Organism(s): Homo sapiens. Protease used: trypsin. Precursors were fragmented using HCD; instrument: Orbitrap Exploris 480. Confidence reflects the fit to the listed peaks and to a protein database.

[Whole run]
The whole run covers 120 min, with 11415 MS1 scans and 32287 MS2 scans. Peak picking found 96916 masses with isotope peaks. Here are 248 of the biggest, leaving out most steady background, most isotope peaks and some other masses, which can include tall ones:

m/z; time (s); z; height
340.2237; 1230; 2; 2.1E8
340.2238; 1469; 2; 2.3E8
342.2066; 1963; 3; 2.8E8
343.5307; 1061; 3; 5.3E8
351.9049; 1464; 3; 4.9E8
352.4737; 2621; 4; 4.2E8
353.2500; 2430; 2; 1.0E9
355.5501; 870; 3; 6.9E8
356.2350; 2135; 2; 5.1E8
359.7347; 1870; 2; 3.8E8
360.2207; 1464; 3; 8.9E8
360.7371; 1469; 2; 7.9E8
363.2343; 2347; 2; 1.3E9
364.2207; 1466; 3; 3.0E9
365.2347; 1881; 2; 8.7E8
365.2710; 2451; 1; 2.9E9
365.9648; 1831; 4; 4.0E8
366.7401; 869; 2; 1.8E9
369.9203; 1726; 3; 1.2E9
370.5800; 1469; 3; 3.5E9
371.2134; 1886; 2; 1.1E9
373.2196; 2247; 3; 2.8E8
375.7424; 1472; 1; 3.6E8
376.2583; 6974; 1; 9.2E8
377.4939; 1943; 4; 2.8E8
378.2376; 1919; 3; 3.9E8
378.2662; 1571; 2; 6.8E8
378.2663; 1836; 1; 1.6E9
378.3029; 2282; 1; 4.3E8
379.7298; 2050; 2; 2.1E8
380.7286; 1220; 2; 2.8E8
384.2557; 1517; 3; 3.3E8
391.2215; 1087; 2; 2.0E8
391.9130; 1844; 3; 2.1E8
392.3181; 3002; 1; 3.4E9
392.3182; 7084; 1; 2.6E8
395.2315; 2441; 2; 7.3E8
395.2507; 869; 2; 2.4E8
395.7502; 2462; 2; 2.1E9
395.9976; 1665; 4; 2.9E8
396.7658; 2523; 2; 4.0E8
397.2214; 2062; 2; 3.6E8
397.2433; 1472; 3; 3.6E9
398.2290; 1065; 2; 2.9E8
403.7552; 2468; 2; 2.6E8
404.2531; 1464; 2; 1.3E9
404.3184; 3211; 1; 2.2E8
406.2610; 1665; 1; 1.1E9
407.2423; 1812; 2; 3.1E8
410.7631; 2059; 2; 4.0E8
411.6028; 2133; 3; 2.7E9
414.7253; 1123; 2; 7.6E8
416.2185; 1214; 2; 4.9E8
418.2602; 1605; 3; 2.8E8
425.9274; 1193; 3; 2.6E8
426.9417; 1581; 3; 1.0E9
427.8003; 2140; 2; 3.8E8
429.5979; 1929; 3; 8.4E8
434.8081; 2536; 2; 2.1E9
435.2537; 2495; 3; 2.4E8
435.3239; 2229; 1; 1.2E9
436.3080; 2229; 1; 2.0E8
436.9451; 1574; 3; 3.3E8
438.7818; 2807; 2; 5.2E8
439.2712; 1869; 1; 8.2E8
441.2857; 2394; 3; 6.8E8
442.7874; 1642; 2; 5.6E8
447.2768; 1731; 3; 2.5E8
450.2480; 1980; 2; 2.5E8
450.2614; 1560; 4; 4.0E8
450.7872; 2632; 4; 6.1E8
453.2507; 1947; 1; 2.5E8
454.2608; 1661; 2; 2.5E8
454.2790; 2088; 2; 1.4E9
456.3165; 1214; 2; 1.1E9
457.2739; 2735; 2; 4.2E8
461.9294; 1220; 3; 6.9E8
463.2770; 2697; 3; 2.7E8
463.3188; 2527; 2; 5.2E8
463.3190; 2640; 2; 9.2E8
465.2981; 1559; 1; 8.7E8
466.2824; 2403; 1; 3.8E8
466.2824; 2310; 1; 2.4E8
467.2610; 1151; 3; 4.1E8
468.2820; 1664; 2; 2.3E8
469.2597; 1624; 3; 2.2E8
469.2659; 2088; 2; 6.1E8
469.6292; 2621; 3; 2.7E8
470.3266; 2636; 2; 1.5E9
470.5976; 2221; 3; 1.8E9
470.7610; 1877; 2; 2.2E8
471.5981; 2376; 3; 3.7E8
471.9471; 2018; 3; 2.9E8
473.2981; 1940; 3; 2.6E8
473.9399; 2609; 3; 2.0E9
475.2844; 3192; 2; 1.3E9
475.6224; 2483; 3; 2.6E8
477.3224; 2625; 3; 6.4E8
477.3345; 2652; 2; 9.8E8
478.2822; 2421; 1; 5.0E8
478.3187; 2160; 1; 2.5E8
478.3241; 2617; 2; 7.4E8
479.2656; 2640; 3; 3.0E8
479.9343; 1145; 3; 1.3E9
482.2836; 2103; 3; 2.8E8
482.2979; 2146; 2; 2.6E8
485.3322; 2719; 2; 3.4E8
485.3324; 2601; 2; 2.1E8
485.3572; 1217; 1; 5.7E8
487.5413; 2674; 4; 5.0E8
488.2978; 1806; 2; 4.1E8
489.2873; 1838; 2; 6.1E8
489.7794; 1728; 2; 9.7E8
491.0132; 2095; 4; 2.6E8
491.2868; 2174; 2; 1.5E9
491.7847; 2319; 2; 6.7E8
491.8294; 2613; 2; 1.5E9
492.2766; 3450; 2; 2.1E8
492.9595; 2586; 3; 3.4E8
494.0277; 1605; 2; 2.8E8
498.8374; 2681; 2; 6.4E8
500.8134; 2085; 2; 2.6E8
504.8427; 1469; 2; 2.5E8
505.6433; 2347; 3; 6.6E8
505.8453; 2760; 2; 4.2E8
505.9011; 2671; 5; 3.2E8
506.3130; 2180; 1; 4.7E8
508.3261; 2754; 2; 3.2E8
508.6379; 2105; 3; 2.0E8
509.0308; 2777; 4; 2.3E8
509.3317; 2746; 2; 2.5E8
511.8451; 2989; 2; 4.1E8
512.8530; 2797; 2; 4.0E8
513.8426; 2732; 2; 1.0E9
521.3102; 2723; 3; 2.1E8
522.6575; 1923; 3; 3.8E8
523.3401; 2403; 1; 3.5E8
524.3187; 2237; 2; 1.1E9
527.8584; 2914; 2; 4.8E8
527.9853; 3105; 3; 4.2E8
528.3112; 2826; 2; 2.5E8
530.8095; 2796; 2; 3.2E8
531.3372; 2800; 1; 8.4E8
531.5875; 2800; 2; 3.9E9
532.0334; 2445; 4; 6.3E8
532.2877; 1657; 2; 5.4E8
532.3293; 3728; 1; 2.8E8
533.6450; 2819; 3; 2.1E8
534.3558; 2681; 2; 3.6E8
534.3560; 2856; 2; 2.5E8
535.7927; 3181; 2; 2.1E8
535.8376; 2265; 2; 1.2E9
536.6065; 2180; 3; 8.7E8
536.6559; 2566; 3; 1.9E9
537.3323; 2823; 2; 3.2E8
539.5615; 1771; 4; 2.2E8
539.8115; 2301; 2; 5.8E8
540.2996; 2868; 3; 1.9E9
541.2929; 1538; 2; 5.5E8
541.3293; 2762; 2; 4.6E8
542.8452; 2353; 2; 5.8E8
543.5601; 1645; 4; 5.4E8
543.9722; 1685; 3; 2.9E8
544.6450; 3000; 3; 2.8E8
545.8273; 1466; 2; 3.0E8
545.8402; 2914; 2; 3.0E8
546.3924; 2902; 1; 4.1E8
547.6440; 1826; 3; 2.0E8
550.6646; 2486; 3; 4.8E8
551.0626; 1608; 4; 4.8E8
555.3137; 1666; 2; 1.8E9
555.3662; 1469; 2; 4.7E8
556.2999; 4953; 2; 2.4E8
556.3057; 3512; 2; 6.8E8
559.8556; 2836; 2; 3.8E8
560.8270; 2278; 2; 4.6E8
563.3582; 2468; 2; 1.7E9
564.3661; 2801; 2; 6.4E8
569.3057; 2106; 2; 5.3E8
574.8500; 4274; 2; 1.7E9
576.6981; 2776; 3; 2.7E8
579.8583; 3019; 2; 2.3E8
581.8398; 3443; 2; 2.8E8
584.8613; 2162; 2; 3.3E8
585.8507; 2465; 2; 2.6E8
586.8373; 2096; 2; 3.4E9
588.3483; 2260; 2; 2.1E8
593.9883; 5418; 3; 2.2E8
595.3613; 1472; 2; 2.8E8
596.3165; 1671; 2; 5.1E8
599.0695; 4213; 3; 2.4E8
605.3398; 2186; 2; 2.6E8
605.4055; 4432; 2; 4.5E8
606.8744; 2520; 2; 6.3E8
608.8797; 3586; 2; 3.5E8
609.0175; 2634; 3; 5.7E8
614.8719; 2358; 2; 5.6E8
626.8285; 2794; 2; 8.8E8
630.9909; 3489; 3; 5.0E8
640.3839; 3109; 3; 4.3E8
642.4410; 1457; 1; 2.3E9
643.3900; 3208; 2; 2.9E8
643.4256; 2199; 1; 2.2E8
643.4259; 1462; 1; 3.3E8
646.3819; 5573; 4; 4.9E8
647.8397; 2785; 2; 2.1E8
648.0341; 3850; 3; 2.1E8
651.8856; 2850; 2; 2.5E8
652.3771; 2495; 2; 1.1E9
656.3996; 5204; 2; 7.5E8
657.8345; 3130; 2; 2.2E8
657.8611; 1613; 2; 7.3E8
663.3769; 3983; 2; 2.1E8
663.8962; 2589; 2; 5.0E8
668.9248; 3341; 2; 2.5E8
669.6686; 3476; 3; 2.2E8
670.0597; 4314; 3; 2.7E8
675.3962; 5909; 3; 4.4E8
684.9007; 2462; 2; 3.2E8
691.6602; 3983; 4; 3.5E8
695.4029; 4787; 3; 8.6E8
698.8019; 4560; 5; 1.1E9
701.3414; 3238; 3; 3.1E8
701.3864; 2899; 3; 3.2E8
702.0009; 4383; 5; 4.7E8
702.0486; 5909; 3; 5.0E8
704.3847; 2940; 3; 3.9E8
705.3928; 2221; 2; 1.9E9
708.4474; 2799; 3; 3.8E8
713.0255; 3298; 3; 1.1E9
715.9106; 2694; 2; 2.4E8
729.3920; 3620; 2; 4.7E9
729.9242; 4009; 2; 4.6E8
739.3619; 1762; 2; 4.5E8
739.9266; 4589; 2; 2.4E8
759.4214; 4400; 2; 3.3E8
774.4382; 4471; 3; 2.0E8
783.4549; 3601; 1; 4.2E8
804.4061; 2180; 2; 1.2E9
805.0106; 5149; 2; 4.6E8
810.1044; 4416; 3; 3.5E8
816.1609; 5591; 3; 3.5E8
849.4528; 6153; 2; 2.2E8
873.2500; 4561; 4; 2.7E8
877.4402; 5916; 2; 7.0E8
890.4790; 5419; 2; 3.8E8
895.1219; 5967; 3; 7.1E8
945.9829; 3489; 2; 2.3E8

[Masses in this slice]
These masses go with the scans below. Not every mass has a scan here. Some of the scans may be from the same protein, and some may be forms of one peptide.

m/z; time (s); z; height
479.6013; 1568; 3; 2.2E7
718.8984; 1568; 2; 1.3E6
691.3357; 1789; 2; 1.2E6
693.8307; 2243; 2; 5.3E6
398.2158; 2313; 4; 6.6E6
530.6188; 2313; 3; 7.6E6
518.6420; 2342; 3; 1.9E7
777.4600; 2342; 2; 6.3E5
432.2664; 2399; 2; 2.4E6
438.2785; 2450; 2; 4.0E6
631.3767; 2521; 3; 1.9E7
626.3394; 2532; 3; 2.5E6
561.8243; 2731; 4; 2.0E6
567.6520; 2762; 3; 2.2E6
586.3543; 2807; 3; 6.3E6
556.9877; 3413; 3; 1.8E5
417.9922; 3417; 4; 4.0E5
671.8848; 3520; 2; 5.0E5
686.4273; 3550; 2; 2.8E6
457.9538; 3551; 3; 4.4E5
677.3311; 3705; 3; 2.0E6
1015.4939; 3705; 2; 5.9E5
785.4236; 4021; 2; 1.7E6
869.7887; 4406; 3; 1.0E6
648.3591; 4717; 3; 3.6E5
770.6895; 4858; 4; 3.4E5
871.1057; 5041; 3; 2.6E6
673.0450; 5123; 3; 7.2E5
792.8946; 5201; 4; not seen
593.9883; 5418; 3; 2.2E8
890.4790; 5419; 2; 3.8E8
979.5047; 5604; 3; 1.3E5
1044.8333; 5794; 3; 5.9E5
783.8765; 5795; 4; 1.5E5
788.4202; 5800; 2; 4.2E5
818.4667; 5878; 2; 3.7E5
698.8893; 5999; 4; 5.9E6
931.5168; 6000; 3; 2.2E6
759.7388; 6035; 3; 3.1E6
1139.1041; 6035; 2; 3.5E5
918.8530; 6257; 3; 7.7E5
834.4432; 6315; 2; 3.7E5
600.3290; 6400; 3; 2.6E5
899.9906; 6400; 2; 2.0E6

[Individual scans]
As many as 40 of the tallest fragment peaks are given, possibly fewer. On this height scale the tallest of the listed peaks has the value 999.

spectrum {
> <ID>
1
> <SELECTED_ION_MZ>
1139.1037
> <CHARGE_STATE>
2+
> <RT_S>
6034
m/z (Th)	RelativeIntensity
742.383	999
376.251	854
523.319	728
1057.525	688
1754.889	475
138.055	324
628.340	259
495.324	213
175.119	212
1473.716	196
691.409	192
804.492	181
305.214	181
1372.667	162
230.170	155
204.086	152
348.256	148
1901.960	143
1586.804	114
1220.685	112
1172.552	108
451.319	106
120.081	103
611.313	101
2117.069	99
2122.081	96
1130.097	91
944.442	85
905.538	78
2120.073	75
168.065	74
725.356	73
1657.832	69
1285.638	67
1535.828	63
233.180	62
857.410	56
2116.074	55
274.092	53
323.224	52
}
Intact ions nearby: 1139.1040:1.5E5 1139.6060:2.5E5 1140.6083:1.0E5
Fragment assignments:
175.119  y1 +R
628.340  y6
742.383  y7 +N
857.410  y8 +D
944.442  y9 +S
1057.525  y10 +L
1172.552  y11 +D
1285.638  y12 +L
1372.667  y13 +S
1473.716  y14 +T
1586.804  y15 +L
1657.832  y16 +A
1754.889  y17 +P
1901.960  y18 +F
376.251  b1 +[+304.2071]-A
523.319  b2 +F
691.409  b4 +PA
804.492  b5 +L
905.538  b6 +T
1220.685  b9 +SLD
1535.828  b12 +LSD
611.313  y6-NH3
725.356  y7-NH3
348.256  a1
495.324  a2
1130.097  p-H2O^2
120.081  immonium F
305.214  whole tag
Peptide candidates:
1) [+304.2071]-AFPALTSLDLSDNPGLGER: 0.99
Source protein: Monocyte differentiation antigen CD14 (CD14, P08571)

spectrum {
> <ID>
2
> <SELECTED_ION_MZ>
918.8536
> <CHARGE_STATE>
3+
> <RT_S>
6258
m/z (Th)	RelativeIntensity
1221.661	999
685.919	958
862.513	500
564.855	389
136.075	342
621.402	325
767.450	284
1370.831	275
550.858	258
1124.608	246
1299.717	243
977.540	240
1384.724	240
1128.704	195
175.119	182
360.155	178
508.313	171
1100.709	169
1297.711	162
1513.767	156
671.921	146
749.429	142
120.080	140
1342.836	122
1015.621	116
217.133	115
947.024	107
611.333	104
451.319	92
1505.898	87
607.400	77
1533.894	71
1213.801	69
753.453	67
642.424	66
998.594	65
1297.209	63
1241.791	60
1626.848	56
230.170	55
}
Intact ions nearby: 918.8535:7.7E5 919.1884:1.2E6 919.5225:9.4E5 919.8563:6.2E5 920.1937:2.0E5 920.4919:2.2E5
Fragment assignments:
175.119  y1 +R
749.429  y6
862.513  y7 +L
977.540  y8 +D
1124.608  y9 +F
1221.661  y10 +P
611.333  y10^2
1384.724  y11 +Y
1513.767  y12 +E
1626.848  y13 +I
1015.621  b7
508.313  b7^2
1128.704  b8 +I
564.855  b8^2
1241.791  b9 +I
621.402  b9^2
1370.831  b10 +E
685.919  b10^2
1533.894  b11 +Y
767.450  b11^2
947.024  b14^2 +PFD
642.424  b3-NH3
998.594  b7-NH3
1100.709  a8
1213.801  a9
1342.836  a10
1505.898  a11
360.155  internal PFD
120.080  immonium F
136.075  immonium Y
Peptide candidates:
1) [+304.2071]-VRVPTTGIIEYPFDLQSVIFR: 0.99
Source protein: Guanine nucleotide-binding protein G(q) subunit alpha (GNAQ, P50148)

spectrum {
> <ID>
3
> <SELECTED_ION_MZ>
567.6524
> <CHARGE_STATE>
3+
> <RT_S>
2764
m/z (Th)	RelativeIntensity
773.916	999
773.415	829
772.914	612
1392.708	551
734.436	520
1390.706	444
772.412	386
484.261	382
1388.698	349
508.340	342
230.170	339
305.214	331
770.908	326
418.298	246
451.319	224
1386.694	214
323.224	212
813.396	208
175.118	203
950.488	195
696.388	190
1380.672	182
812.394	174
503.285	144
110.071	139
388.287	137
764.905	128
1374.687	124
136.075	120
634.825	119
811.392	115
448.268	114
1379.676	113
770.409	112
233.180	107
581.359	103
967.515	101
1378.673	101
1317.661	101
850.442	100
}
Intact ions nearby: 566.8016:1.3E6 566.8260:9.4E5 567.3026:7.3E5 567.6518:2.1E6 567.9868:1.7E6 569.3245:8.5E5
Fragment assignments:
451.319  y1 +K[+304.2071]
508.340  y2 +G
734.436  y4 +PE
503.285  y6^2 +RD
418.298  b1 +[+304.2071]-I
581.359  b2 +Y
696.388  b3 +D
967.515  b5 +RD
484.261  b5^2
950.488  b5-NH3
136.075  immonium Y
305.214  whole tag
Peptide candidates:
1) [+304.2071]-IYDRDPEGK[+304.2071]: 0.99
Source protein: Cysteine-rich protein 2 (CRIP2, P52943)

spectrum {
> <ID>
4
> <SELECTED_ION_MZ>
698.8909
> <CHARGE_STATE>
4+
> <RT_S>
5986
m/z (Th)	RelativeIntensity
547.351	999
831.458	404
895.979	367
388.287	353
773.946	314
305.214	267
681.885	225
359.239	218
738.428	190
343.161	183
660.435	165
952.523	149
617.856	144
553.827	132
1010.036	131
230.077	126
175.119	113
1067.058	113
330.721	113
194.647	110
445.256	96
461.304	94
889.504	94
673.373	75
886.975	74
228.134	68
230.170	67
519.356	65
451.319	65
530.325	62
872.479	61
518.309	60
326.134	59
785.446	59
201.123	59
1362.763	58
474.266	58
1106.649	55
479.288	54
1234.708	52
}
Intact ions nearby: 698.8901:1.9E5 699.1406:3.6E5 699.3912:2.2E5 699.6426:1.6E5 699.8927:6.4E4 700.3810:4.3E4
Fragment assignments:
175.119  y1 +R
359.239  y3 +LA
474.266  y4 +D
518.309  y6^2 +K[+304.2071]E
1106.649  y7 +A
553.827  y7^2
1234.708  y8 +Q
617.856  y8^2
1362.763  y9 +Q
681.885  y9^2
738.428  y10^2 +L
773.946  y11^2 +A
831.458  y12^2 +D
895.979  y13^2 +E
952.523  y14^2 +L
1010.036  y15^2 +D
1067.058  y16^2 +N
547.351  b2 +NK[+304.2071]
660.435  b3 +L
330.721  b3^2
889.504  b5 +ND
445.256  b5^2
673.373  y9-NH3^2
886.975  y13-H2O^2
530.325  b2-NH3
872.479  b5-NH3
519.356  a2
228.134  internal LN
230.077  internal ND
343.161  internal LND
305.214  whole tag
Peptide candidates:
1) NK[+304.2071]LNDLEDALQQAK[+304.2071]EDLAR: 0.99
Source protein: Keratin, type II cytoskeletal 1 (KRT1, P04264) (or a close relative), a common contaminant

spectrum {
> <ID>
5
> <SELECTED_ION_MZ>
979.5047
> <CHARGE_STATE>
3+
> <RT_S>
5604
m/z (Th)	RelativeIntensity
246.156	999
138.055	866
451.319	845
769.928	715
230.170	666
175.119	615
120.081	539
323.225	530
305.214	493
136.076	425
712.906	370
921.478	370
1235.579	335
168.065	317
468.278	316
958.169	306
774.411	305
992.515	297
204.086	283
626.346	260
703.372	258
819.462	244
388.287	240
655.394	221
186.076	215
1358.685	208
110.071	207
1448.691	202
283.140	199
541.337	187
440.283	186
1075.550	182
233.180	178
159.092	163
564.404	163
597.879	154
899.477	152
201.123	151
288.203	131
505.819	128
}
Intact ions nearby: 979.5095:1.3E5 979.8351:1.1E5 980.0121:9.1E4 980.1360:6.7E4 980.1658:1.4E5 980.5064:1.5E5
Fragment assignments:
175.119  y1 +R
246.156  y2 +A
703.372  y7
774.411  y8 +A
921.478  y9 +F
992.515  y10 +A
505.819  b3^2 +[+304.2071]-K[+304.2071]IC[+57.0215]
541.337  b4^2 +A
597.879  b5^2 +L
655.394  b6^2 +D
712.906  b7^2 +D
769.928  b8^2 +N
819.462  b9^2 +V
899.477  b10^2 +C[+57.0215]
1075.550  y11-CH4SO
1235.579  y12-CH4SO
1448.691  y14-CH4SO
958.169  p-CH4SO^3
120.081  immonium F
305.214  whole tag
Peptide candidates:
1) [+304.2071]-K[+304.2071]IC[+57.0215]ALDDNVC[+57.0215]M[+15.9949]AFAGLTADAR: 0.99
Source protein: Proteasome subunit alpha type-7 (PSMA7, O14818)

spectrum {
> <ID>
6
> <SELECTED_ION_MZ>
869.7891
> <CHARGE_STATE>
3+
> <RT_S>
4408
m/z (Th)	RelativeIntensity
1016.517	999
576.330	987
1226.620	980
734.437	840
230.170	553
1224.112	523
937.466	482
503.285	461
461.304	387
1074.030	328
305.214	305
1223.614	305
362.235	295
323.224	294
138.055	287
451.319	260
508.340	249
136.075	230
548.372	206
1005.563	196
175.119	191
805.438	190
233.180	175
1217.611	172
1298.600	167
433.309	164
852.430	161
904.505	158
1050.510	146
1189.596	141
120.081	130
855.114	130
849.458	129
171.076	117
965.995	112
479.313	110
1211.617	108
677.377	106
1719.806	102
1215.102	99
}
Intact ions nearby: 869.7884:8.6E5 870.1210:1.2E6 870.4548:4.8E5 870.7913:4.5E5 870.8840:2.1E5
Against scan 3, this peptide measures about 906.41 Da heavier. Shared peaks include scan 3's y1, y2, y4 and y6^2. Moved by the same mass, divided by the ion's charge: that scan's b5^2 to 937.466 (b15^2 here).
Fragment assignments:
451.319  y1 +K[+304.2071]
508.340  y2 +G
734.437  y4 +PE
849.458  y5 +D
1005.563  y6 +R
503.285  y6^2
852.430  y12^2
965.995  y15^2 +GAV
1016.517  y16^2 +T
1074.030  y17^2 +N[+0.9840]
362.235  b1 +[+304.2071]-G
461.304  b2 +V
576.330  b3 +N[+0.9840]
677.377  b4 +T
805.438  b6 +GA
904.505  b7 +V
1211.617  b10 +GSY
937.466  b15^2
1050.510  b17^2 +PE
433.309  a2
136.075  immonium Y
305.214  whole tag
Peptide candidates:
1) [+304.2071]-GVN[+0.9840]TGAVGSYIYDRDPEGK[+304.2071]: 0.99
Source protein: Cysteine-rich protein 2 (CRIP2, P52943)

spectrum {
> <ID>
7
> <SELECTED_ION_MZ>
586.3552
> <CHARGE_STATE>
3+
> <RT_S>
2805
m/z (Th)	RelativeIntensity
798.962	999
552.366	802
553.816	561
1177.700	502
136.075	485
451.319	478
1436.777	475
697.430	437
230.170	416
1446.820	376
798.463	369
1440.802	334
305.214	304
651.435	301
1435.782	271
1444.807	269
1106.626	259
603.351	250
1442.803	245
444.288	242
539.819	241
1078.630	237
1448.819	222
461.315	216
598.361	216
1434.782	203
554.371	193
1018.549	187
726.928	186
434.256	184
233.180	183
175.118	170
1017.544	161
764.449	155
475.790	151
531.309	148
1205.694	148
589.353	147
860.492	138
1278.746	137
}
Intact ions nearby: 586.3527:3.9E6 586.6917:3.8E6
Fragment assignments:
451.319  y1 +K[+304.2071]
552.366  y2 +T
651.435  y3 +V
461.315  b1 +[+304.2071]-R
1106.626  b7
553.816  b7^2
1205.694  b8 +V
603.351  b8^2
1278.746  y9-H2O
598.361  b3-NH3
697.430  b4-NH3
860.492  b5-NH3
1078.630  a7
1177.700  a8
136.075  immonium Y
305.214  whole tag
Peptide candidates:
1) [+304.2071]-RPGVYTQVTK[+304.2071]: 0.90
Source protein: Factor VII-activating protease (HABP2, Q14520)

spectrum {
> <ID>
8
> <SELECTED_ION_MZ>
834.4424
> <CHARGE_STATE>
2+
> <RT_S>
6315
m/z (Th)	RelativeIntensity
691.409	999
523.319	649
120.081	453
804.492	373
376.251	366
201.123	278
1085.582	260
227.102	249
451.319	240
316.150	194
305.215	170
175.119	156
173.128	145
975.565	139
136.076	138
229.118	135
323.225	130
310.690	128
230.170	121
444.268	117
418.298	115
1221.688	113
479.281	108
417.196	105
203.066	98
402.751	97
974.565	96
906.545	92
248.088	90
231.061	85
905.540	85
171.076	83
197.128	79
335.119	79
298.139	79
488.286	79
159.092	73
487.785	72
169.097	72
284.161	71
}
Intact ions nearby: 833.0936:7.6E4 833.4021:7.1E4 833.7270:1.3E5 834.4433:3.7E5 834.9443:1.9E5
Compared with scan 1, this peptide measures about 609.32 Da lighter. Shared peaks include scan 1's b1, b2, b4, b5 and b6. Moved by the same mass: scan 1's y8 to 248.088 (y2 here), y9 to 335.119 (y3 here).
Fragment assignments:
248.088  y2 +DN
335.119  y3 +S
376.251  b1 +[+304.2071]-A
523.319  b2 +F
691.409  b4 +PA
804.492  b5 +L
905.540  b6 +T
231.061  y2-NH3
974.565  b7-H2O
169.097  internal PA
173.128  internal SL-CO
201.123  internal SL
203.066  internal SD
229.118  internal LD
298.139  internal SLD-H2O
316.150  internal SLD
417.196  internal TSLD
120.081  immonium F
305.215  whole tag
906.545  b6 iso1
Peptide candidates:
1) [+304.2071]-AFPALTSLDLSDN: 0.99
Source protein: Monocyte differentiation antigen CD14 (CD14, P08571)

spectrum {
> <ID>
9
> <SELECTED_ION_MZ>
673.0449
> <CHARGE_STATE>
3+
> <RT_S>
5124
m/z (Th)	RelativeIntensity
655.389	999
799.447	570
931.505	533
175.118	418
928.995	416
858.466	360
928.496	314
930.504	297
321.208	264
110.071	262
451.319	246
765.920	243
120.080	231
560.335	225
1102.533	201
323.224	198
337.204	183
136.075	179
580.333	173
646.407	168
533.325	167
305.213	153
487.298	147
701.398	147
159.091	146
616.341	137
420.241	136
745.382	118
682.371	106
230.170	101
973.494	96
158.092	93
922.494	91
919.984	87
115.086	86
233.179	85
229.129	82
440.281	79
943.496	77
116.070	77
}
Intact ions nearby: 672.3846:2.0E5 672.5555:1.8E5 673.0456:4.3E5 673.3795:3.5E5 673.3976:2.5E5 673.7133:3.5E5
Fragment assignments:
175.118  y1 +R
487.298  y4 +LQA
616.341  y5 +E
745.382  y6 +E
858.466  y7 +L
973.494  y8 +D
1102.533  y9 +E
799.447  y13^2
420.241  b1 +[+304.2071]-D
533.325  b2 +I
646.407  b3 +I
580.333  b7^2
701.398  b9^2 +LE
765.920  b10^2 +E
158.092  y1-NH3
229.129  y2-NH3
305.213  whole tag
Peptide candidates:
1) [+304.2071]-DIILREDLEELQAR: 0.99
Source protein: NADH-cytochrome b5 reductase 1 (CYB5R1, Q9UHQ9)

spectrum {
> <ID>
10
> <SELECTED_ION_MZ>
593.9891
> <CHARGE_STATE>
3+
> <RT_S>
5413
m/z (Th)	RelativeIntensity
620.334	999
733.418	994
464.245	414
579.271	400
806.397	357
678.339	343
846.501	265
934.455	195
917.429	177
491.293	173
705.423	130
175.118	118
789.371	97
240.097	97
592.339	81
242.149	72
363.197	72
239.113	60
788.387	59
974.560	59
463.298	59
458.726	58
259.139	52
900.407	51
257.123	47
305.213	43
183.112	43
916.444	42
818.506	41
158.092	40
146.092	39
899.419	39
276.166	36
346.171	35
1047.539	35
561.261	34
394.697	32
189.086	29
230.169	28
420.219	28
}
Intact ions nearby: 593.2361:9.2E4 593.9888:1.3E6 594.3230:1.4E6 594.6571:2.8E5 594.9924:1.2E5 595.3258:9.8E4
Fragment assignments:
175.118  y1 +R
276.166  y2 +T
363.197  y3 +S
464.245  y4 +T
579.271  y5 +D
678.339  y6 +V
806.397  y7 +Q
934.455  y8 +Q
1047.539  y9 +L
491.293  b1 +[+304.2071]-W
620.334  b2 +E
733.418  b3 +L
846.501  b4 +L
974.560  b5 +Q
158.092  y1-NH3
259.139  y2-NH3
346.171  y3-NH3
561.261  y5-H2O
788.387  y7-H2O
789.371  y7-NH3
394.697  y7-H2O^2
916.444  y8-H2O
917.429  y8-NH3
458.726  y8-H2O^2
463.298  a1
592.339  a2
705.423  a3
818.506  a4
189.086  internal TS
242.149  internal LQ
257.123  internal QQ
305.213  whole tag
Peptide candidates:
1) [+304.2071]-WELLQQVDTSTR: 0.99
Source protein: Keratin, type II cytoskeletal 1 (KRT1, P04264) (or a close relative), a common contaminant

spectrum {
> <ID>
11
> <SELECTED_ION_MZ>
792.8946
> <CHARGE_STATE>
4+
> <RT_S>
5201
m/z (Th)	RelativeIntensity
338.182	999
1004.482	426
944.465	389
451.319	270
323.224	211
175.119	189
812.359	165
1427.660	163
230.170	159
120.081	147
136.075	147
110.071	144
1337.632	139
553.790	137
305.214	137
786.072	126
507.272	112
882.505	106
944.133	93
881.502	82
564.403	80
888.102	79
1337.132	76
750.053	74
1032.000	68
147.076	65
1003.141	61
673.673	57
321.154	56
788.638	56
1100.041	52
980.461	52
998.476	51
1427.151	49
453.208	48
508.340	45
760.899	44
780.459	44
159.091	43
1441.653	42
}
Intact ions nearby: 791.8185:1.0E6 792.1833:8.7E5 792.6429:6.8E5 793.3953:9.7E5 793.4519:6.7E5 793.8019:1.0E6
Fragment assignments:
175.119  y1 +R
338.182  y2 +Y
453.208  y3 +D
812.359  y6 +MVE
507.272  b2 +[+304.2071]-SD
553.790  b7^2
786.072  b15^3
944.133  b19^3
998.476  b20^3 +Y
321.154  y2-NH3
136.075  immonium Y
305.214  whole tag
944.465  b19^3 iso1
Peptide candidates:
1) [+304.2071]-SDQSRLDSELK[+304.2071]NMQDMVEDYR via the M+1 peak: 0.90
Source protein: Keratin, type II cytoskeletal 1 (KRT1, P04264) (or a close relative), a common contaminant

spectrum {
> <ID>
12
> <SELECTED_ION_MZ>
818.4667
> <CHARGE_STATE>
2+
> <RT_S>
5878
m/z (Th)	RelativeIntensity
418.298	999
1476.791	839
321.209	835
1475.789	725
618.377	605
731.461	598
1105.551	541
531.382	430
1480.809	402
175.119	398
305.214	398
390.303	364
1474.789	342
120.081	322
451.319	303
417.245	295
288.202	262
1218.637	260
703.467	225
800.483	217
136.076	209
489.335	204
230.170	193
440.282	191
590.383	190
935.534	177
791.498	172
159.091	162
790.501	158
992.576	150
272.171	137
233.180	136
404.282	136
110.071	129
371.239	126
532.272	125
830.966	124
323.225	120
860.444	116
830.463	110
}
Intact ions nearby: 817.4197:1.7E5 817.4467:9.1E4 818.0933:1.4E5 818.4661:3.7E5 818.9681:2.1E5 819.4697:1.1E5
Fragment assignments:
175.119  y1 +R
288.202  y2 +L
417.245  y3 +E
532.272  y4 +D
1105.551  y9
1218.637  y10 +L
418.298  b1 +[+304.2071]-L
531.382  b2 +L
791.498  b4 +PY
390.303  a1
136.076  immonium Y
305.214  whole tag
Peptide candidates:
1) [+304.2071]-LLPYLAEDELR: 0.99
Source protein: Platelet glycoprotein Ib beta chain (GP1BB, P13224)

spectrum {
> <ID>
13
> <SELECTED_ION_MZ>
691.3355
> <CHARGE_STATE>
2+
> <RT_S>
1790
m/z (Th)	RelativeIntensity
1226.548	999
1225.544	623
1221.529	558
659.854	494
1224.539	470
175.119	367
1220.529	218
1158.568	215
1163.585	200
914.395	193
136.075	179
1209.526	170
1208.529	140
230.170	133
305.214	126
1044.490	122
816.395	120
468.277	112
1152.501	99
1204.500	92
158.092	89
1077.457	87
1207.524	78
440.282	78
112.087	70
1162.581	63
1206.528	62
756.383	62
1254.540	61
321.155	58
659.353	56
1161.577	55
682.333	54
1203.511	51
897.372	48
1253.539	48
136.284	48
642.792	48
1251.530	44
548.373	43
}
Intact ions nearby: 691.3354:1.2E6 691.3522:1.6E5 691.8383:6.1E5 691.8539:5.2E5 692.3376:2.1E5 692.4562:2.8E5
Fragment assignments:
175.119  y1 +R
914.395  y10
468.277  b1 +[+304.2071]-Y
756.383  b5
1044.490  b9
158.092  y1-NH3
321.155  y2-NH3
897.372  y10-NH3
440.282  a1
682.333  p-H2O^2
112.087  immonium R-NH3
136.075  immonium Y
305.214  whole tag
Peptide candidates:
1) [+304.2071]-YGSGSSSGGYR: 0.85
Source protein: Keratin, type II cytoskeletal 1 (KRT1, P04264) (or a close relative), a common contaminant

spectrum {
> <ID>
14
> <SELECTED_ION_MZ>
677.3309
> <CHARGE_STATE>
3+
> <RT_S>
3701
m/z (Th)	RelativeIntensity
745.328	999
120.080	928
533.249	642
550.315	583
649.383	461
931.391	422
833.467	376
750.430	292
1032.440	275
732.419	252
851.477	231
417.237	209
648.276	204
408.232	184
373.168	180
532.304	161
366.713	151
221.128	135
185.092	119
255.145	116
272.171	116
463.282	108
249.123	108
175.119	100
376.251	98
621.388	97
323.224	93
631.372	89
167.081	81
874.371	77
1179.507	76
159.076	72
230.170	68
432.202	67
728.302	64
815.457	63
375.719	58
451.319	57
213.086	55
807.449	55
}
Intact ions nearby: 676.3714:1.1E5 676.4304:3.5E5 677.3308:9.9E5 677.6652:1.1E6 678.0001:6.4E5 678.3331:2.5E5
Fragment assignments:
175.119  y1 +R
272.171  y2 +P
432.202  y3 +C[+57.0215]
533.249  y4 +T
648.276  y5 +N[+0.9840]
745.328  y6 +P
373.168  y6^2
874.371  y7 +E
931.391  y8 +G
1032.440  y9 +T
1179.507  y10 +F
376.251  b1 +[+304.2071]-A
463.282  b2 +S
550.315  b3 +S
649.383  b4 +V
750.430  b5 +T
851.477  b6 +T
255.145  y2-NH3
728.302  y6-NH3
532.304  b3-H2O
631.372  b4-H2O
732.419  b5-H2O
833.467  b6-H2O
621.388  a4
159.076  internal TG
185.092  internal PN[+0.9840]-CO
213.086  internal PN[+0.9840]
221.128  internal TF-CO
249.123  internal TF
120.080  immonium F
Peptide candidates:
1) [+304.2071]-ASSVTTFTGEPN[+0.9840]TC[+57.0215]PR: 0.99
Source protein: Cysteine-rich protein 2 (CRIP2, P52943)

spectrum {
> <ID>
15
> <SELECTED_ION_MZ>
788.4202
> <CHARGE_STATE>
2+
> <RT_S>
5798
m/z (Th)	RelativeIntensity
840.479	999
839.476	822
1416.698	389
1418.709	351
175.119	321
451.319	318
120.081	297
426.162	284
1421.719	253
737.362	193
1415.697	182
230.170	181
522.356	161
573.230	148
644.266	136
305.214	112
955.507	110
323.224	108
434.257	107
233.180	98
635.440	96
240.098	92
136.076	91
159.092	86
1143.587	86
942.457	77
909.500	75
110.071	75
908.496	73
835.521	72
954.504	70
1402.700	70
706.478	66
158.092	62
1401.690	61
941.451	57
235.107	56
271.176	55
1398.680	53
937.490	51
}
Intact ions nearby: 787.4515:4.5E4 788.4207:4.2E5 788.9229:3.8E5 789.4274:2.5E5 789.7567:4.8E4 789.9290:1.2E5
Fragment assignments:
175.119  y1 +R
839.476  y7
954.504  y8 +N[+0.9840]
434.257  b1 +[+304.2071]-E
737.362  b4 +TSN[+0.9840]
941.451  b6 +FG
158.092  y1-NH3
271.176  y2-NH3
120.081  immonium F
305.214  whole tag
Peptide candidates:
1) [+304.2071]-ETSN[+0.9840]FGFSLLR: 0.99
Source protein: Protein Z-dependent protease inhibitor (SERPINA10, Q9UK55)

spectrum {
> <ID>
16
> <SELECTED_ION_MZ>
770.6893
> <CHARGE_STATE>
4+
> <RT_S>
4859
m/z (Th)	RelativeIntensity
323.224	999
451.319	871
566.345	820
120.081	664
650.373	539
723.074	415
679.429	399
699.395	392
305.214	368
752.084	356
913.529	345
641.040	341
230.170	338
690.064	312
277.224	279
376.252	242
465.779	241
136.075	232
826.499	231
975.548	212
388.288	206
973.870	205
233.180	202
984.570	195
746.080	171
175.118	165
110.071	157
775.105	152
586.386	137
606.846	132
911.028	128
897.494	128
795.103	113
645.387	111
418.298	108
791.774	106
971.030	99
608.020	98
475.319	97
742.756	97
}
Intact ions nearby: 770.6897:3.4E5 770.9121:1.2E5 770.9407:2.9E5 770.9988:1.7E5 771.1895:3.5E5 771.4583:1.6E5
Fragment assignments:
451.319  y1 +K[+304.2071]
566.345  y2 +D
679.429  y3 +I
826.499  y4 +F
913.529  y5 +S
984.570  y6 +A
911.028  b10^2
650.373  b11^3 +Q
699.395  b12^3 +F
723.074  b13^3 +A
752.084  b14^3 +S
120.081  immonium F
305.214  whole tag
Peptide candidates:
1) [+304.2071]-EREQIK[+304.2071]SLNNQFASFIDK[+304.2071]: 0.90
Source protein: Keratin, type II cytoskeletal 1 (KRT1, P04264) (or a close relative), a common contaminant

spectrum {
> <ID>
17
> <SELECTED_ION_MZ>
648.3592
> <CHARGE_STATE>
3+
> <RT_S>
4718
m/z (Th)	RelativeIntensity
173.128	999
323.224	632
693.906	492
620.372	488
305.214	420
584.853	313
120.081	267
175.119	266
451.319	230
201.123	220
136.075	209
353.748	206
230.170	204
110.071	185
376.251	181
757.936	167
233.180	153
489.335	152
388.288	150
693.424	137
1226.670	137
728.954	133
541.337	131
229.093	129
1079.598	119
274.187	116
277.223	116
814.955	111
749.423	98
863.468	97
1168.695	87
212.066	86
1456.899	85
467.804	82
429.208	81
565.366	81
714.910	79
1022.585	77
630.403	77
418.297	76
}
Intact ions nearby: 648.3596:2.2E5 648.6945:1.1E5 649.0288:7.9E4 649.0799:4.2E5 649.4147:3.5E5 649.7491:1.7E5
Fragment assignments:
175.119  y1 +R
274.187  y2 +V
353.748  y3^2 +K[+304.2071]
467.804  y5^2 +ID
541.337  y6^2 +F
1168.695  y7 +S
584.853  y7^2
620.372  y8^2 +A
693.906  y9^2 +F
757.936  y10^2 +Q
814.955  y11^2 +N
201.123  b2 +SL
429.208  b4 +NN
749.423  y10-NH3^2
863.468  y12-NH3^2
173.128  a2
229.093  internal NN
120.081  immonium F
305.214  whole tag
Peptide candidates:
1) SLNNQFASFIDK[+304.2071]VR: 0.99
Source protein: Keratin, type II cytoskeletal 1 (KRT1, P04264) (or a close relative), a common contaminant

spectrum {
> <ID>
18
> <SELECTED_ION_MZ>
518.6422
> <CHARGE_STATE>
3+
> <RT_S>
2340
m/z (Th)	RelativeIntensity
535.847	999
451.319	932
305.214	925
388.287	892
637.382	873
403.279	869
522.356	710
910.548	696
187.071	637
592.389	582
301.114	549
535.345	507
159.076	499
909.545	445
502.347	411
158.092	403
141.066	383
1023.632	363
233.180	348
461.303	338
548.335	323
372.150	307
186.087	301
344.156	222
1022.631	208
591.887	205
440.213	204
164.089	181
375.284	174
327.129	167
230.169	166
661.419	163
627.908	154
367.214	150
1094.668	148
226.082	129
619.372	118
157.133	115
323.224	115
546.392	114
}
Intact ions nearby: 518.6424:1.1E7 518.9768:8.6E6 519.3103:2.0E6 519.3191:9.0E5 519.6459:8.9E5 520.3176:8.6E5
Fragment assignments:
451.319  y1 +K[+304.2071]
522.356  y2 +A
637.382  y3 +D
535.345  y4^2 +K[+304.2071]
591.887  y5^2 +L
187.071  b2 +GE
301.114  b3 +N
372.150  b4 +A
619.372  y3-H2O
159.076  a2
344.156  a4
661.419  internal LK[+304.2071]D
305.214  whole tag
Peptide candidates:
1) GENALK[+304.2071]DAK[+304.2071]: 0.99
Source protein: Keratin, type II cytoskeletal 1 (KRT1, P04264) (or a close relative), a common contaminant

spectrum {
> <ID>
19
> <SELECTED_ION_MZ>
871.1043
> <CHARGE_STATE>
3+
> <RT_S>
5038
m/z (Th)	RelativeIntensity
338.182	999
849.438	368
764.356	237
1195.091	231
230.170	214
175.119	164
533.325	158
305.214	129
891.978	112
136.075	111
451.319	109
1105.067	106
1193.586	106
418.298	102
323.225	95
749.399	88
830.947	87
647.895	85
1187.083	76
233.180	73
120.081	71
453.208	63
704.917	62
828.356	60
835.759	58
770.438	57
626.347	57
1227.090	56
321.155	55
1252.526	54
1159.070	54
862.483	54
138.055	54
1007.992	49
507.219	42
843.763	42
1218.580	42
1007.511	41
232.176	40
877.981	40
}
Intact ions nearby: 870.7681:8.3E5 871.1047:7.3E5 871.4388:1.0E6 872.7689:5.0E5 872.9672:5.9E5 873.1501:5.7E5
Fragment assignments:
175.119  y1 +R
338.182  y2 +Y
453.208  y3 +D
828.356  y6 +M[+15.9949]VE
418.298  b1 +[+304.2071]-L
533.325  b2 +D
749.399  b4 +SE
862.483  b5 +L
647.895  b6^2 +K[+304.2071]
704.917  b7^2 +N
770.438  b8^2 +M
891.978  b10^2 +QD
321.155  y2-NH3
764.356  y6-CH4SO
1252.526  y10-CH4SO
849.438  p-CH4SO^3
136.075  immonium Y
305.214  whole tag
Peptide candidates:
1) [+304.2071]-LDSELK[+304.2071]NMQDM[+15.9949]VEDYR via the M+1 peak: 0.99
Source protein: Keratin, type II cytoskeletal 1 (KRT1, P04264) (or a close relative), a common contaminant

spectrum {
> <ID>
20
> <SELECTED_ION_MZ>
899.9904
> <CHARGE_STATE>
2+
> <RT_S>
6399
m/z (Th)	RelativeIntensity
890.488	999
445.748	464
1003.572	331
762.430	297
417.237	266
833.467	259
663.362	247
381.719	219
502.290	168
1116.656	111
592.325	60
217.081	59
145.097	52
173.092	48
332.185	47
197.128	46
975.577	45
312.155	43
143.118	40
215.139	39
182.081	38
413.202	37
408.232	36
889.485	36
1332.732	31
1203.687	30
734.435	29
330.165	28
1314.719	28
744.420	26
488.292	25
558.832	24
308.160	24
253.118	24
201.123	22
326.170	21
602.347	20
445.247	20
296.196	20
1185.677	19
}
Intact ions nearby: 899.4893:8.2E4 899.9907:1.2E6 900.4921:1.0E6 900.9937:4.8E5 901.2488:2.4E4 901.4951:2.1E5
Fragment assignments:
182.081  y1 +Y
253.118  y2 +A
592.325  b3 +[+304.2071]-GTE
663.362  b4 +A
762.430  b5 +V
833.467  b6 +A
890.488  b7 +G
1003.572  b8 +I
1116.656  b9 +L
1203.687  b10 +S
1332.732  b11 +E
744.420  b5-H2O
1185.677  b10-H2O
1314.719  b11-H2O
734.435  a5
975.577  a8
145.097  internal TA-CO
173.092  internal TA
197.128  internal IT-H2O
201.123  internal LS
215.139  internal IT
217.081  internal SE
312.155  internal LSE-H2O
330.165  internal LSE
Peptide candidates:
1) [+304.2071]-GTEAVAGILSEITAY: 0.99
Source protein: Protein Z-dependent protease inhibitor (SERPINA10, Q9UK55)

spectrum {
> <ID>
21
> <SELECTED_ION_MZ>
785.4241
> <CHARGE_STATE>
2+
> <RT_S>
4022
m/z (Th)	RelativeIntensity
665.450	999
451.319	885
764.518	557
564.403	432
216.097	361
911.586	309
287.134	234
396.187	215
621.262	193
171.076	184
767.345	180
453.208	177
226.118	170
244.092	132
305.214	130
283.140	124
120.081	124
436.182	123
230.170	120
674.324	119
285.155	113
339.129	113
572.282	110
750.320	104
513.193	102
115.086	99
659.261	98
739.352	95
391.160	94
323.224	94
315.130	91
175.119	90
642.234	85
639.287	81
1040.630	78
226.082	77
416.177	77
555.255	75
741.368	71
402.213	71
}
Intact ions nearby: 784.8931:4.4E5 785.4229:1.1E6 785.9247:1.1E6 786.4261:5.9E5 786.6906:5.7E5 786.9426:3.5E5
Fragment assignments:
451.319  y1 +K[+304.2071]
564.403  y2 +I
665.450  y3 +T
764.518  y4 +V
911.586  y5 +F
1040.630  y6 +E
216.097  b2 +TN
287.134  b3 +A
416.177  b4 +E
659.261  b6 +NE
513.193  b5-NH3
642.234  b6-NH3
226.082  internal EN-H2O
244.092  internal EN
315.130  internal NAE
391.160  internal NEF
120.081  immonium F
305.214  whole tag
Peptide candidates:
1) TNAENEFVTIK[+304.2071]: 0.99
Source protein: Keratin, type II cytoskeletal 1 (KRT1, P04264) (or a close relative), a common contaminant

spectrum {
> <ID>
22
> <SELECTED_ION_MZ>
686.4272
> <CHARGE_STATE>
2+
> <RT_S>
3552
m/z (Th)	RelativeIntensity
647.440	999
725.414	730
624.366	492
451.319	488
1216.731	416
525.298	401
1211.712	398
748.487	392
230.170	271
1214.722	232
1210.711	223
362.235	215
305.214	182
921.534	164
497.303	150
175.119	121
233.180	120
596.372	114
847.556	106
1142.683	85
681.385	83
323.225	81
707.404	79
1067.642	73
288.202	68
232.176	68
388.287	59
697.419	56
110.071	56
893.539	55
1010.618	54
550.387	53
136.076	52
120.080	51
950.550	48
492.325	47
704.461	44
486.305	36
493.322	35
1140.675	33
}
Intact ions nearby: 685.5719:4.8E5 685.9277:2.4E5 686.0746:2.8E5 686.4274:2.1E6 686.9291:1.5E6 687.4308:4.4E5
Fragment assignments:
451.319  y1 +K[+304.2071]
550.387  y2 +V
647.440  y3 +P
748.487  y4 +T
847.556  y5 +V
1010.618  y6 +Y
362.235  b1 +[+304.2071]-G
525.298  b2 +Y
624.366  b3 +V
725.414  b4 +T
921.534  b6 +PV
707.404  b4-H2O
497.303  a2
596.372  a3
697.419  a4
893.539  a6
136.076  immonium Y
305.214  whole tag
Peptide candidates:
1) [+304.2071]-GYVTPVK[+304.2071]: 0.99
Source protein: Procathepsin L (CTSL, P07711) (or a close relative)

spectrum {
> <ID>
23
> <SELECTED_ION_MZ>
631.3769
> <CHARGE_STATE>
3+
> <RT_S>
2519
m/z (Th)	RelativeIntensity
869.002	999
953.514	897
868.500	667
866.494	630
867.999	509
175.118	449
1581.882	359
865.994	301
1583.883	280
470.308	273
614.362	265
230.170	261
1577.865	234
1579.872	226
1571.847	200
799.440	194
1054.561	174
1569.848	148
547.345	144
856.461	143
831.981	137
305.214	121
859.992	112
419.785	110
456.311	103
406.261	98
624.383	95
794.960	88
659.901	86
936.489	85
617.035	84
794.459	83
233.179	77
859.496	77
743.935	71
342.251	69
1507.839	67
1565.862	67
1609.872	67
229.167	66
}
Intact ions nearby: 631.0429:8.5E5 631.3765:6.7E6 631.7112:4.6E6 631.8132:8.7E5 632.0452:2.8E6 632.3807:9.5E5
Fragment assignments:
175.118  y1 +R
799.440  y8
856.461  y9 +G
953.514  y10 +P
1054.561  y11 +T
743.935  y12^2 +K[+304.2071]
406.261  b1 +[+304.2071]-T
419.785  b2^2 +K[+304.2071]
470.308  b3^2 +T
547.345  b5^2 +PG
624.383  b7^2 +PG
659.901  b8^2 +A
936.489  y10-NH3
794.459  b11-NH3^2
305.214  whole tag
794.960  b11-NH3^2 iso1
Peptide candidates:
1) [+304.2071]-TK[+304.2071]TPGPGAQSALR: 0.99
Source protein: Small ribosomal subunit protein uS11 (RPS14, P62263)

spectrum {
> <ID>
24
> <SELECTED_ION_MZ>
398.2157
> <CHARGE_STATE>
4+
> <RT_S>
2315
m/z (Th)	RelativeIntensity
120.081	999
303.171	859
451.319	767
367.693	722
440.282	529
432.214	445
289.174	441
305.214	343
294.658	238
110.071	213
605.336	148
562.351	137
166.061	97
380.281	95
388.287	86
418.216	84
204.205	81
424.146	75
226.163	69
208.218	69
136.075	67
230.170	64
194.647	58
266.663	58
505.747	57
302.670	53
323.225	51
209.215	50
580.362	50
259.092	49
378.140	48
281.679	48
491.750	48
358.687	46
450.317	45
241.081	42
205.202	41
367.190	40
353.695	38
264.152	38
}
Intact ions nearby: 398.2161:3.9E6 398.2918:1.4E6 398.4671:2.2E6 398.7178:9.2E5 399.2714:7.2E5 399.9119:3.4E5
Fragment assignments:
451.319  y1 +K[+304.2071]
226.163  y1^2
580.362  y2 +E
605.336  b2 +[+304.2071]-YH
303.171  b2^2
367.693  b3^2 +E
432.214  b4^2 +E
505.747  b5^2 +F
562.351  y2-H2O
281.679  y2-H2O^2
358.687  b3-H2O^2
440.282  a1
241.081  internal EE-H2O
259.092  internal EE
110.071  immonium H
120.081  immonium F
136.075  immonium Y
305.214  whole tag
Peptide candidates:
1) [+304.2071]-YHEEFEK[+304.2071]: 0.95
Source protein: LIM and SH3 domain protein 1 (LASP1, Q14847)

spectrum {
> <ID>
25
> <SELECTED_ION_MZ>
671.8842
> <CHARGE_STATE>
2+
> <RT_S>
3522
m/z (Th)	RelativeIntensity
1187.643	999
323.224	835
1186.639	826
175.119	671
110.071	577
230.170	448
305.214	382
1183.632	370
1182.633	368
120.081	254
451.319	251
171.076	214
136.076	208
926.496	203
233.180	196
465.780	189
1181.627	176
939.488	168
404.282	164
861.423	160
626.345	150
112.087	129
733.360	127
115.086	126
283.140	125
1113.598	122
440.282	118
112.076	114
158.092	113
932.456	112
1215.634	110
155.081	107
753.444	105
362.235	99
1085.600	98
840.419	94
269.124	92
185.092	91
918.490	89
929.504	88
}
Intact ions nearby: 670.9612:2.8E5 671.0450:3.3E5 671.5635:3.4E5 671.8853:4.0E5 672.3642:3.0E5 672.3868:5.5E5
Fragment assignments:
175.119  y1 +R
840.419  y7
939.488  y8 +V
404.282  b1 +[+304.2071]-V
753.444  b4 +VSY
158.092  y1-NH3
112.087  immonium R-NH3
136.076  immonium Y
305.214  whole tag
Peptide candidates:
1) [+304.2071]-VVSYQLSSR: 0.75
Source protein: C-C motif chemokine 24 (CCL24, O00175), if the peptide is right

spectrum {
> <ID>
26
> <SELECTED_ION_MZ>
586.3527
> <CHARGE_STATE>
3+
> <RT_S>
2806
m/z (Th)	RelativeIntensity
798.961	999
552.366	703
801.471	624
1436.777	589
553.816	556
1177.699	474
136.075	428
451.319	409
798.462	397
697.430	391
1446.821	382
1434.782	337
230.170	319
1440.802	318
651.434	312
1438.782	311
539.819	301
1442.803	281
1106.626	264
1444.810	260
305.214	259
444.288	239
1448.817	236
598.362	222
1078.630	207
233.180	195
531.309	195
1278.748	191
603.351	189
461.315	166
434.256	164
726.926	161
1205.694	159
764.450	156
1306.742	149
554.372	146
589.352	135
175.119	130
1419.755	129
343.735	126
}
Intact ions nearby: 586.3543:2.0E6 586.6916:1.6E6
Same precursor as scan 7 and at about the same time. The peaks in common include that scan's b1, b7, b7^2, b8, b8^2, y1, y2 and y3.
Fragment assignments:
451.319  y1 +K[+304.2071]
552.366  y2 +T
651.434  y3 +V
461.315  b1 +[+304.2071]-R
1106.626  b7
553.816  b7^2
1205.694  b8 +V
603.351  b8^2
1306.742  b9 +T
598.362  b3-NH3
697.430  b4-NH3
1078.630  a7
1177.699  a8
1278.748  a9
136.075  immonium Y
305.214  whole tag
Peptide candidates:
1) [+304.2071]-RPGVYTQVTK[+304.2071]: 0.90
Source protein: Factor VII-activating protease (HABP2, Q14520)

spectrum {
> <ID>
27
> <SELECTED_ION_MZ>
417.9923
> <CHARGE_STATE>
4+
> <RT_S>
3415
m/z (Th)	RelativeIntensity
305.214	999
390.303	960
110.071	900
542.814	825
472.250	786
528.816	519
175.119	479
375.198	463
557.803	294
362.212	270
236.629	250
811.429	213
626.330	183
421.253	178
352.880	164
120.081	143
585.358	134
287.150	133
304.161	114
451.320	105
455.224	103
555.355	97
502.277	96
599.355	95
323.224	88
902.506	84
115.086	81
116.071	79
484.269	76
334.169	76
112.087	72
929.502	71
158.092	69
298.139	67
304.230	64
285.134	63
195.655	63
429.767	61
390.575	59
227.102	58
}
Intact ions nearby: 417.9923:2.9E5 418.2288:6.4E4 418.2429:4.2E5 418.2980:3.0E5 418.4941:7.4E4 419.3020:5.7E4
Fragment assignments:
175.119  y1 +R
304.161  y2 +E
375.198  y3 +A
472.250  y4 +P
236.629  y4^2
811.429  y7 +PEL
484.269  y8^2 +R
557.803  y9^2 +F
626.330  y10^2 +H
555.355  b2 +[+304.2071]-IH
429.767  b4^2 +FR
542.814  b6^2 +PE
362.212  b6^3
599.355  b7^2 +L
158.092  y1-NH3
455.224  y4-NH3
421.253  b4-NH3^2
390.303  a1
227.102  internal PE
285.134  internal HF
298.139  internal PAE
110.071  immonium H
112.087  immonium R-NH3
120.081  immonium F
305.214  whole tag
Peptide candidates:
1) [+304.2071]-IHFRPELPAER: 0.99
Source protein: Amine oxidase [flavin-containing] A (MAOA, P21397)

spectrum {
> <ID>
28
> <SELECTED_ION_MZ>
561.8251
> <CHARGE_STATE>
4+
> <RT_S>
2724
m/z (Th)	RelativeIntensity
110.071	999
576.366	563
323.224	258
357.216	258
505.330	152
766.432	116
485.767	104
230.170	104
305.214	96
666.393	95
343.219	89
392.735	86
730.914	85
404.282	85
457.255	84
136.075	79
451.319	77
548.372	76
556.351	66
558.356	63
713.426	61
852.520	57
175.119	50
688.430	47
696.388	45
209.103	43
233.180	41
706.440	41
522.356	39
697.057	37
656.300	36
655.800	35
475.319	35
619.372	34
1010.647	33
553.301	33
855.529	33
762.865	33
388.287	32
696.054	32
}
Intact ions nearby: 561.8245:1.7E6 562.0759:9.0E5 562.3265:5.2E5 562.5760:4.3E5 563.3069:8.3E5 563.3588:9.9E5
Fragment assignments: -
Peptide candidates: none found

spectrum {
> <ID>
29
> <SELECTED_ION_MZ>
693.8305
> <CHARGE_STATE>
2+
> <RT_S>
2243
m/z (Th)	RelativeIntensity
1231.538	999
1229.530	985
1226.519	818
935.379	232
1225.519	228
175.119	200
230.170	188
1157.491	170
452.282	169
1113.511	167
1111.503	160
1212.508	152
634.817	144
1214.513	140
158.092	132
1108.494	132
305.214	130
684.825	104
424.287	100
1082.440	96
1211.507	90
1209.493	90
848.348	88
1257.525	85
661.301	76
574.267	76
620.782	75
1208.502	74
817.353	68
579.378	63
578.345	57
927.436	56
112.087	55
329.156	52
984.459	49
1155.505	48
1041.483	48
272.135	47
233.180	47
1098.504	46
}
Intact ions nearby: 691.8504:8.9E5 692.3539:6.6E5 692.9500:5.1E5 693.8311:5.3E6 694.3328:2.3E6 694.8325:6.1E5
Fragment assignments:
175.119  y1 +R
574.267  y8
661.301  y9 +S
927.436  b8
984.459  b9 +G
1041.483  b10 +G
1098.504  b11 +G
1155.505  b12 +G
158.092  y1-NH3
272.135  y3-NH3
329.156  y4-NH3
684.825  p-H2O^2
112.087  immonium R-NH3
305.214  whole tag
Peptide candidates:
1) [+304.2071]-GGSYGSGGGGGGGR: 0.85
Source protein: Keratin, type II cytoskeletal 1 (KRT1, P04264) (or a close relative), a common contaminant

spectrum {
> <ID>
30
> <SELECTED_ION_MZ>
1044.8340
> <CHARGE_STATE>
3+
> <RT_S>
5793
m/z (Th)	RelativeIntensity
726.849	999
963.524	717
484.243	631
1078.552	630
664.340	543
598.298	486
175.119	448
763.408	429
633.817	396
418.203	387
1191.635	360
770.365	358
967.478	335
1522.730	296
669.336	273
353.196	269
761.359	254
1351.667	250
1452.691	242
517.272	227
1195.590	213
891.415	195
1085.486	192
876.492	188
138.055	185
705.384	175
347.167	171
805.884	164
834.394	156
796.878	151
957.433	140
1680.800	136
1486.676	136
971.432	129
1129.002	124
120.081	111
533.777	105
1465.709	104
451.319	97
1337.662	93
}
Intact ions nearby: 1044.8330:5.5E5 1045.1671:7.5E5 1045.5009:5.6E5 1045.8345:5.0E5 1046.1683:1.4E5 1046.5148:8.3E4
Fragment assignments:
175.119  y1 +R
347.167  y3 +GD
418.203  y4 +A
517.272  y5 +V
664.340  y6 +F
763.408  y7 +V
876.492  y8 +L
963.524  y9 +S
1078.552  y10 +D
1191.635  y11 +L
1351.667  y12 +C[+57.0215]
1465.709  y13 +N
1522.730  y14 +G
1680.800  y16 +SA
705.384  b3 +[+304.2071]-RED
353.196  b3^2
967.478  b5 +FD
484.243  b5^2
533.777  b6^2 +V
1195.590  b7 +E
598.298  b7^2
633.817  b8^2 +A
1337.662  b9 +A
669.336  b9^2
1452.691  b10 +D
726.849  b10^2
770.365  b11^2 +S
805.884  b12^2 +A
834.394  b13^2 +G
891.415  b14^2 +N
971.432  b15^2 +C[+57.0215]
1085.486  b17^2 +LD
1129.002  b18^2 +S
761.359  b11-H2O^2
796.878  b12-H2O^2
120.081  immonium F
Peptide candidates:
1) [+304.2071]-REDFDVEAADSAGNC[+57.0215]LDSLVFVAGDR: 0.99
Source protein: Complement C1s subcomponent (C1S, P09871)

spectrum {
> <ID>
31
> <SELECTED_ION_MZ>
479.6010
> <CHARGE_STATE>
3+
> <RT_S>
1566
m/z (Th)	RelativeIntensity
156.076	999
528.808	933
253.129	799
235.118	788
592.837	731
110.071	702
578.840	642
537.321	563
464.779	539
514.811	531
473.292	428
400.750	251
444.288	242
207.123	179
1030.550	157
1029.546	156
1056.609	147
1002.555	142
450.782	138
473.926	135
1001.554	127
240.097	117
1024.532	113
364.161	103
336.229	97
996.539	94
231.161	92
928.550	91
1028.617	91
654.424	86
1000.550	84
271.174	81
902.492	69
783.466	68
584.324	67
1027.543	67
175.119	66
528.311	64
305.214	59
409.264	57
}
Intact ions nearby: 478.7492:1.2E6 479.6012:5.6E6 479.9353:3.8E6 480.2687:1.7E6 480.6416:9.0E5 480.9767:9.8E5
Fragment assignments:
156.076  y1 +H
253.129  y2 +P
231.161  b1^2 +[+304.2071]-R
336.229  b3^2 +PL
400.750  b4^2 +E
928.550  b5 +Q
464.779  b5^2
1056.609  b6 +Q
528.808  b6^2
592.837  b7^2 +Q
235.118  y2-H2O
364.161  y3-NH3
271.174  b2-NH3^2
654.424  b3-NH3
783.466  b4-NH3
584.324  b7-NH3^2
1028.617  a6
473.926  p-NH3^3
110.071  immonium H
305.214  whole tag
Peptide candidates:
1) [+304.2071]-RPLEQQQPH: 0.99
Source protein: LIM and SH3 domain protein 1 (LASP1, Q14847)

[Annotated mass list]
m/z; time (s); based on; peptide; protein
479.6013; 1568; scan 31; [+304.2071]-RPLEQQQPH; LASP1
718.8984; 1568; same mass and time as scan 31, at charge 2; [+304.2071]-RPLEQQQPH; LASP1
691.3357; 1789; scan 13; [+304.2071]-YGSGSSSGGYR; KRT1 (or a close relative), a contaminant
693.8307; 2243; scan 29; [+304.2071]-GGSYGSGGGGGGGR; KRT1 (or a close relative), a contaminant
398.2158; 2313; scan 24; [+304.2071]-YHEEFEK[+304.2071]; LASP1
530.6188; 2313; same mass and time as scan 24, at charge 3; [+304.2071]-YHEEFEK[+304.2071]; LASP1
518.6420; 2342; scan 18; GENALK[+304.2071]DAK[+304.2071]; KRT1 (or a close relative), a contaminant
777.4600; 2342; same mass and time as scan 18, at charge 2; GENALK[+304.2071]DAK[+304.2071]; KRT1 (or a close relative), a contaminant
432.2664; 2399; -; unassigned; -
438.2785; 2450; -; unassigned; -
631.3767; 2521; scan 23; [+304.2071]-TK[+304.2071]TPGPGAQSALR; RPS14
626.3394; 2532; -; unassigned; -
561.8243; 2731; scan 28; unassigned; -
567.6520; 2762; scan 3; [+304.2071]-IYDRDPEGK[+304.2071]; CRIP2
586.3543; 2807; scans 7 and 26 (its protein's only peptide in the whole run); [+304.2071]-RPGVYTQVTK[+304.2071]; HABP2 (rests on one peptide)
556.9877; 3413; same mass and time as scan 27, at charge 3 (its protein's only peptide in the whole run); [+304.2071]-IHFRPELPAER; MAOA (rests on one peptide)
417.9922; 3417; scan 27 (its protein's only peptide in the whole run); [+304.2071]-IHFRPELPAER; MAOA (rests on one peptide)
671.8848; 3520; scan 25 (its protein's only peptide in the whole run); [+304.2071]-VVSYQLSSR (uncertain); CCL24, if the peptide is right (rests on one peptide)
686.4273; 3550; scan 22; [+304.2071]-GYVTPVK[+304.2071]; CTSL (or a close relative)
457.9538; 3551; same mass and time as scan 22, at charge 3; [+304.2071]-GYVTPVK[+304.2071]; CTSL (or a close relative)
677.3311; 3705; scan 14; [+304.2071]-ASSVTTFTGEPN[+0.9840]TC[+57.0215]PR; CRIP2
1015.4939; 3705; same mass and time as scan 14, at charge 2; [+304.2071]-ASSVTTFTGEPN[+0.9840]TC[+57.0215]PR; CRIP2
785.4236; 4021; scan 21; TNAENEFVTIK[+304.2071]; KRT1 (or a close relative), a contaminant
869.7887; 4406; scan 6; [+304.2071]-GVN[+0.9840]TGAVGSYIYDRDPEGK[+304.2071]; CRIP2
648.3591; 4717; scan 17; SLNNQFASFIDK[+304.2071]VR; KRT1 (or a close relative), a contaminant
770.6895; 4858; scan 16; [+304.2071]-EREQIK[+304.2071]SLNNQFASFIDK[+304.2071]; KRT1 (or a close relative), a contaminant
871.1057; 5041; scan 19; [+304.2071]-LDSELK[+304.2071]NMQDM[+15.9949]VEDYR via the M+1 peak; KRT1 (or a close relative), a contaminant
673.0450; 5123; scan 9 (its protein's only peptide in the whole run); [+304.2071]-DIILREDLEELQAR; CYB5R1 (rests on one peptide)
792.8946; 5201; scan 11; [+304.2071]-SDQSRLDSELK[+304.2071]NMQDMVEDYR via the M+1 peak; KRT1 (or a close relative), a contaminant
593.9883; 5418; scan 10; [+304.2071]-WELLQQVDTSTR; KRT1 (or a close relative), a contaminant
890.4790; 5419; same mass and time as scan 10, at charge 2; [+304.2071]-WELLQQVDTSTR; KRT1 (or a close relative), a contaminant
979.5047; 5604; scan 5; [+304.2071]-K[+304.2071]IC[+57.0215]ALDDNVC[+57.0215]M[+15.9949]AFAGLTADAR; PSMA7
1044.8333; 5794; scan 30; [+304.2071]-REDFDVEAADSAGNC[+57.0215]LDSLVFVAGDR; C1S
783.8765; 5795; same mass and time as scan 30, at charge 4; [+304.2071]-REDFDVEAADSAGNC[+57.0215]LDSLVFVAGDR; C1S
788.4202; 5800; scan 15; [+304.2071]-ETSN[+0.9840]FGFSLLR; SERPINA10
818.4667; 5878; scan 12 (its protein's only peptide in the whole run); [+304.2071]-LLPYLAEDELR; GP1BB (rests on one peptide)
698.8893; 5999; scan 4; NK[+304.2071]LNDLEDALQQAK[+304.2071]EDLAR; KRT1 (or a close relative), a contaminant
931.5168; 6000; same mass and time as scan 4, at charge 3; NK[+304.2071]LNDLEDALQQAK[+304.2071]EDLAR; KRT1 (or a close relative), a contaminant
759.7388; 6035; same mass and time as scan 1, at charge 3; [+304.2071]-AFPALTSLDLSDNPGLGER; CD14
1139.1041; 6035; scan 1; [+304.2071]-AFPALTSLDLSDNPGLGER; CD14
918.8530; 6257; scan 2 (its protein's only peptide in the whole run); [+304.2071]-VRVPTTGIIEYPFDLQSVIFR; GNAQ (rests on one peptide)
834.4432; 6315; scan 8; [+304.2071]-AFPALTSLDLSDN; CD14
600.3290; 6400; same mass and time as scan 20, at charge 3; [+304.2071]-GTEAVAGILSEITAY; SERPINA10
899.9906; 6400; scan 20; [+304.2071]-GTEAVAGILSEITAY; SERPINA10

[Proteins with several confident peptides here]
- Scans 1 and 8: 2 peptides of Monocyte differentiation antigen CD14 (CD14, P08571). These scans cover residues 192-210 of its 375 residues.
- Scans 3, 6 and 14: 3 peptides of Cysteine-rich protein 2 (CRIP2, P52943). These scans cover residues 113-128 and 187-205 of its 208 residues.
- Scans 4, 10, 11, 13, 16, 17, 18, 19, 21 and 29: 10 peptides of Keratin, type II cytoskeletal 1 (KRT1, P04264), a common contaminant. These scans cover residues 180-199, 212-223, 247-267, 278-288, 433-460, 536-549 and 578-588 of its 644 residues.
- Scans 15 and 20: 2 peptides of Protein Z-dependent protease inhibitor (SERPINA10, Q9UK55). These scans cover residues 78-88 and 394-408 of its 444 residues.
- Scans 24 and 31: 2 peptides of LIM and SH3 domain protein 1 (LASP1, Q14847). These scans cover residues 122-128 and 154-162 of its 261 residues.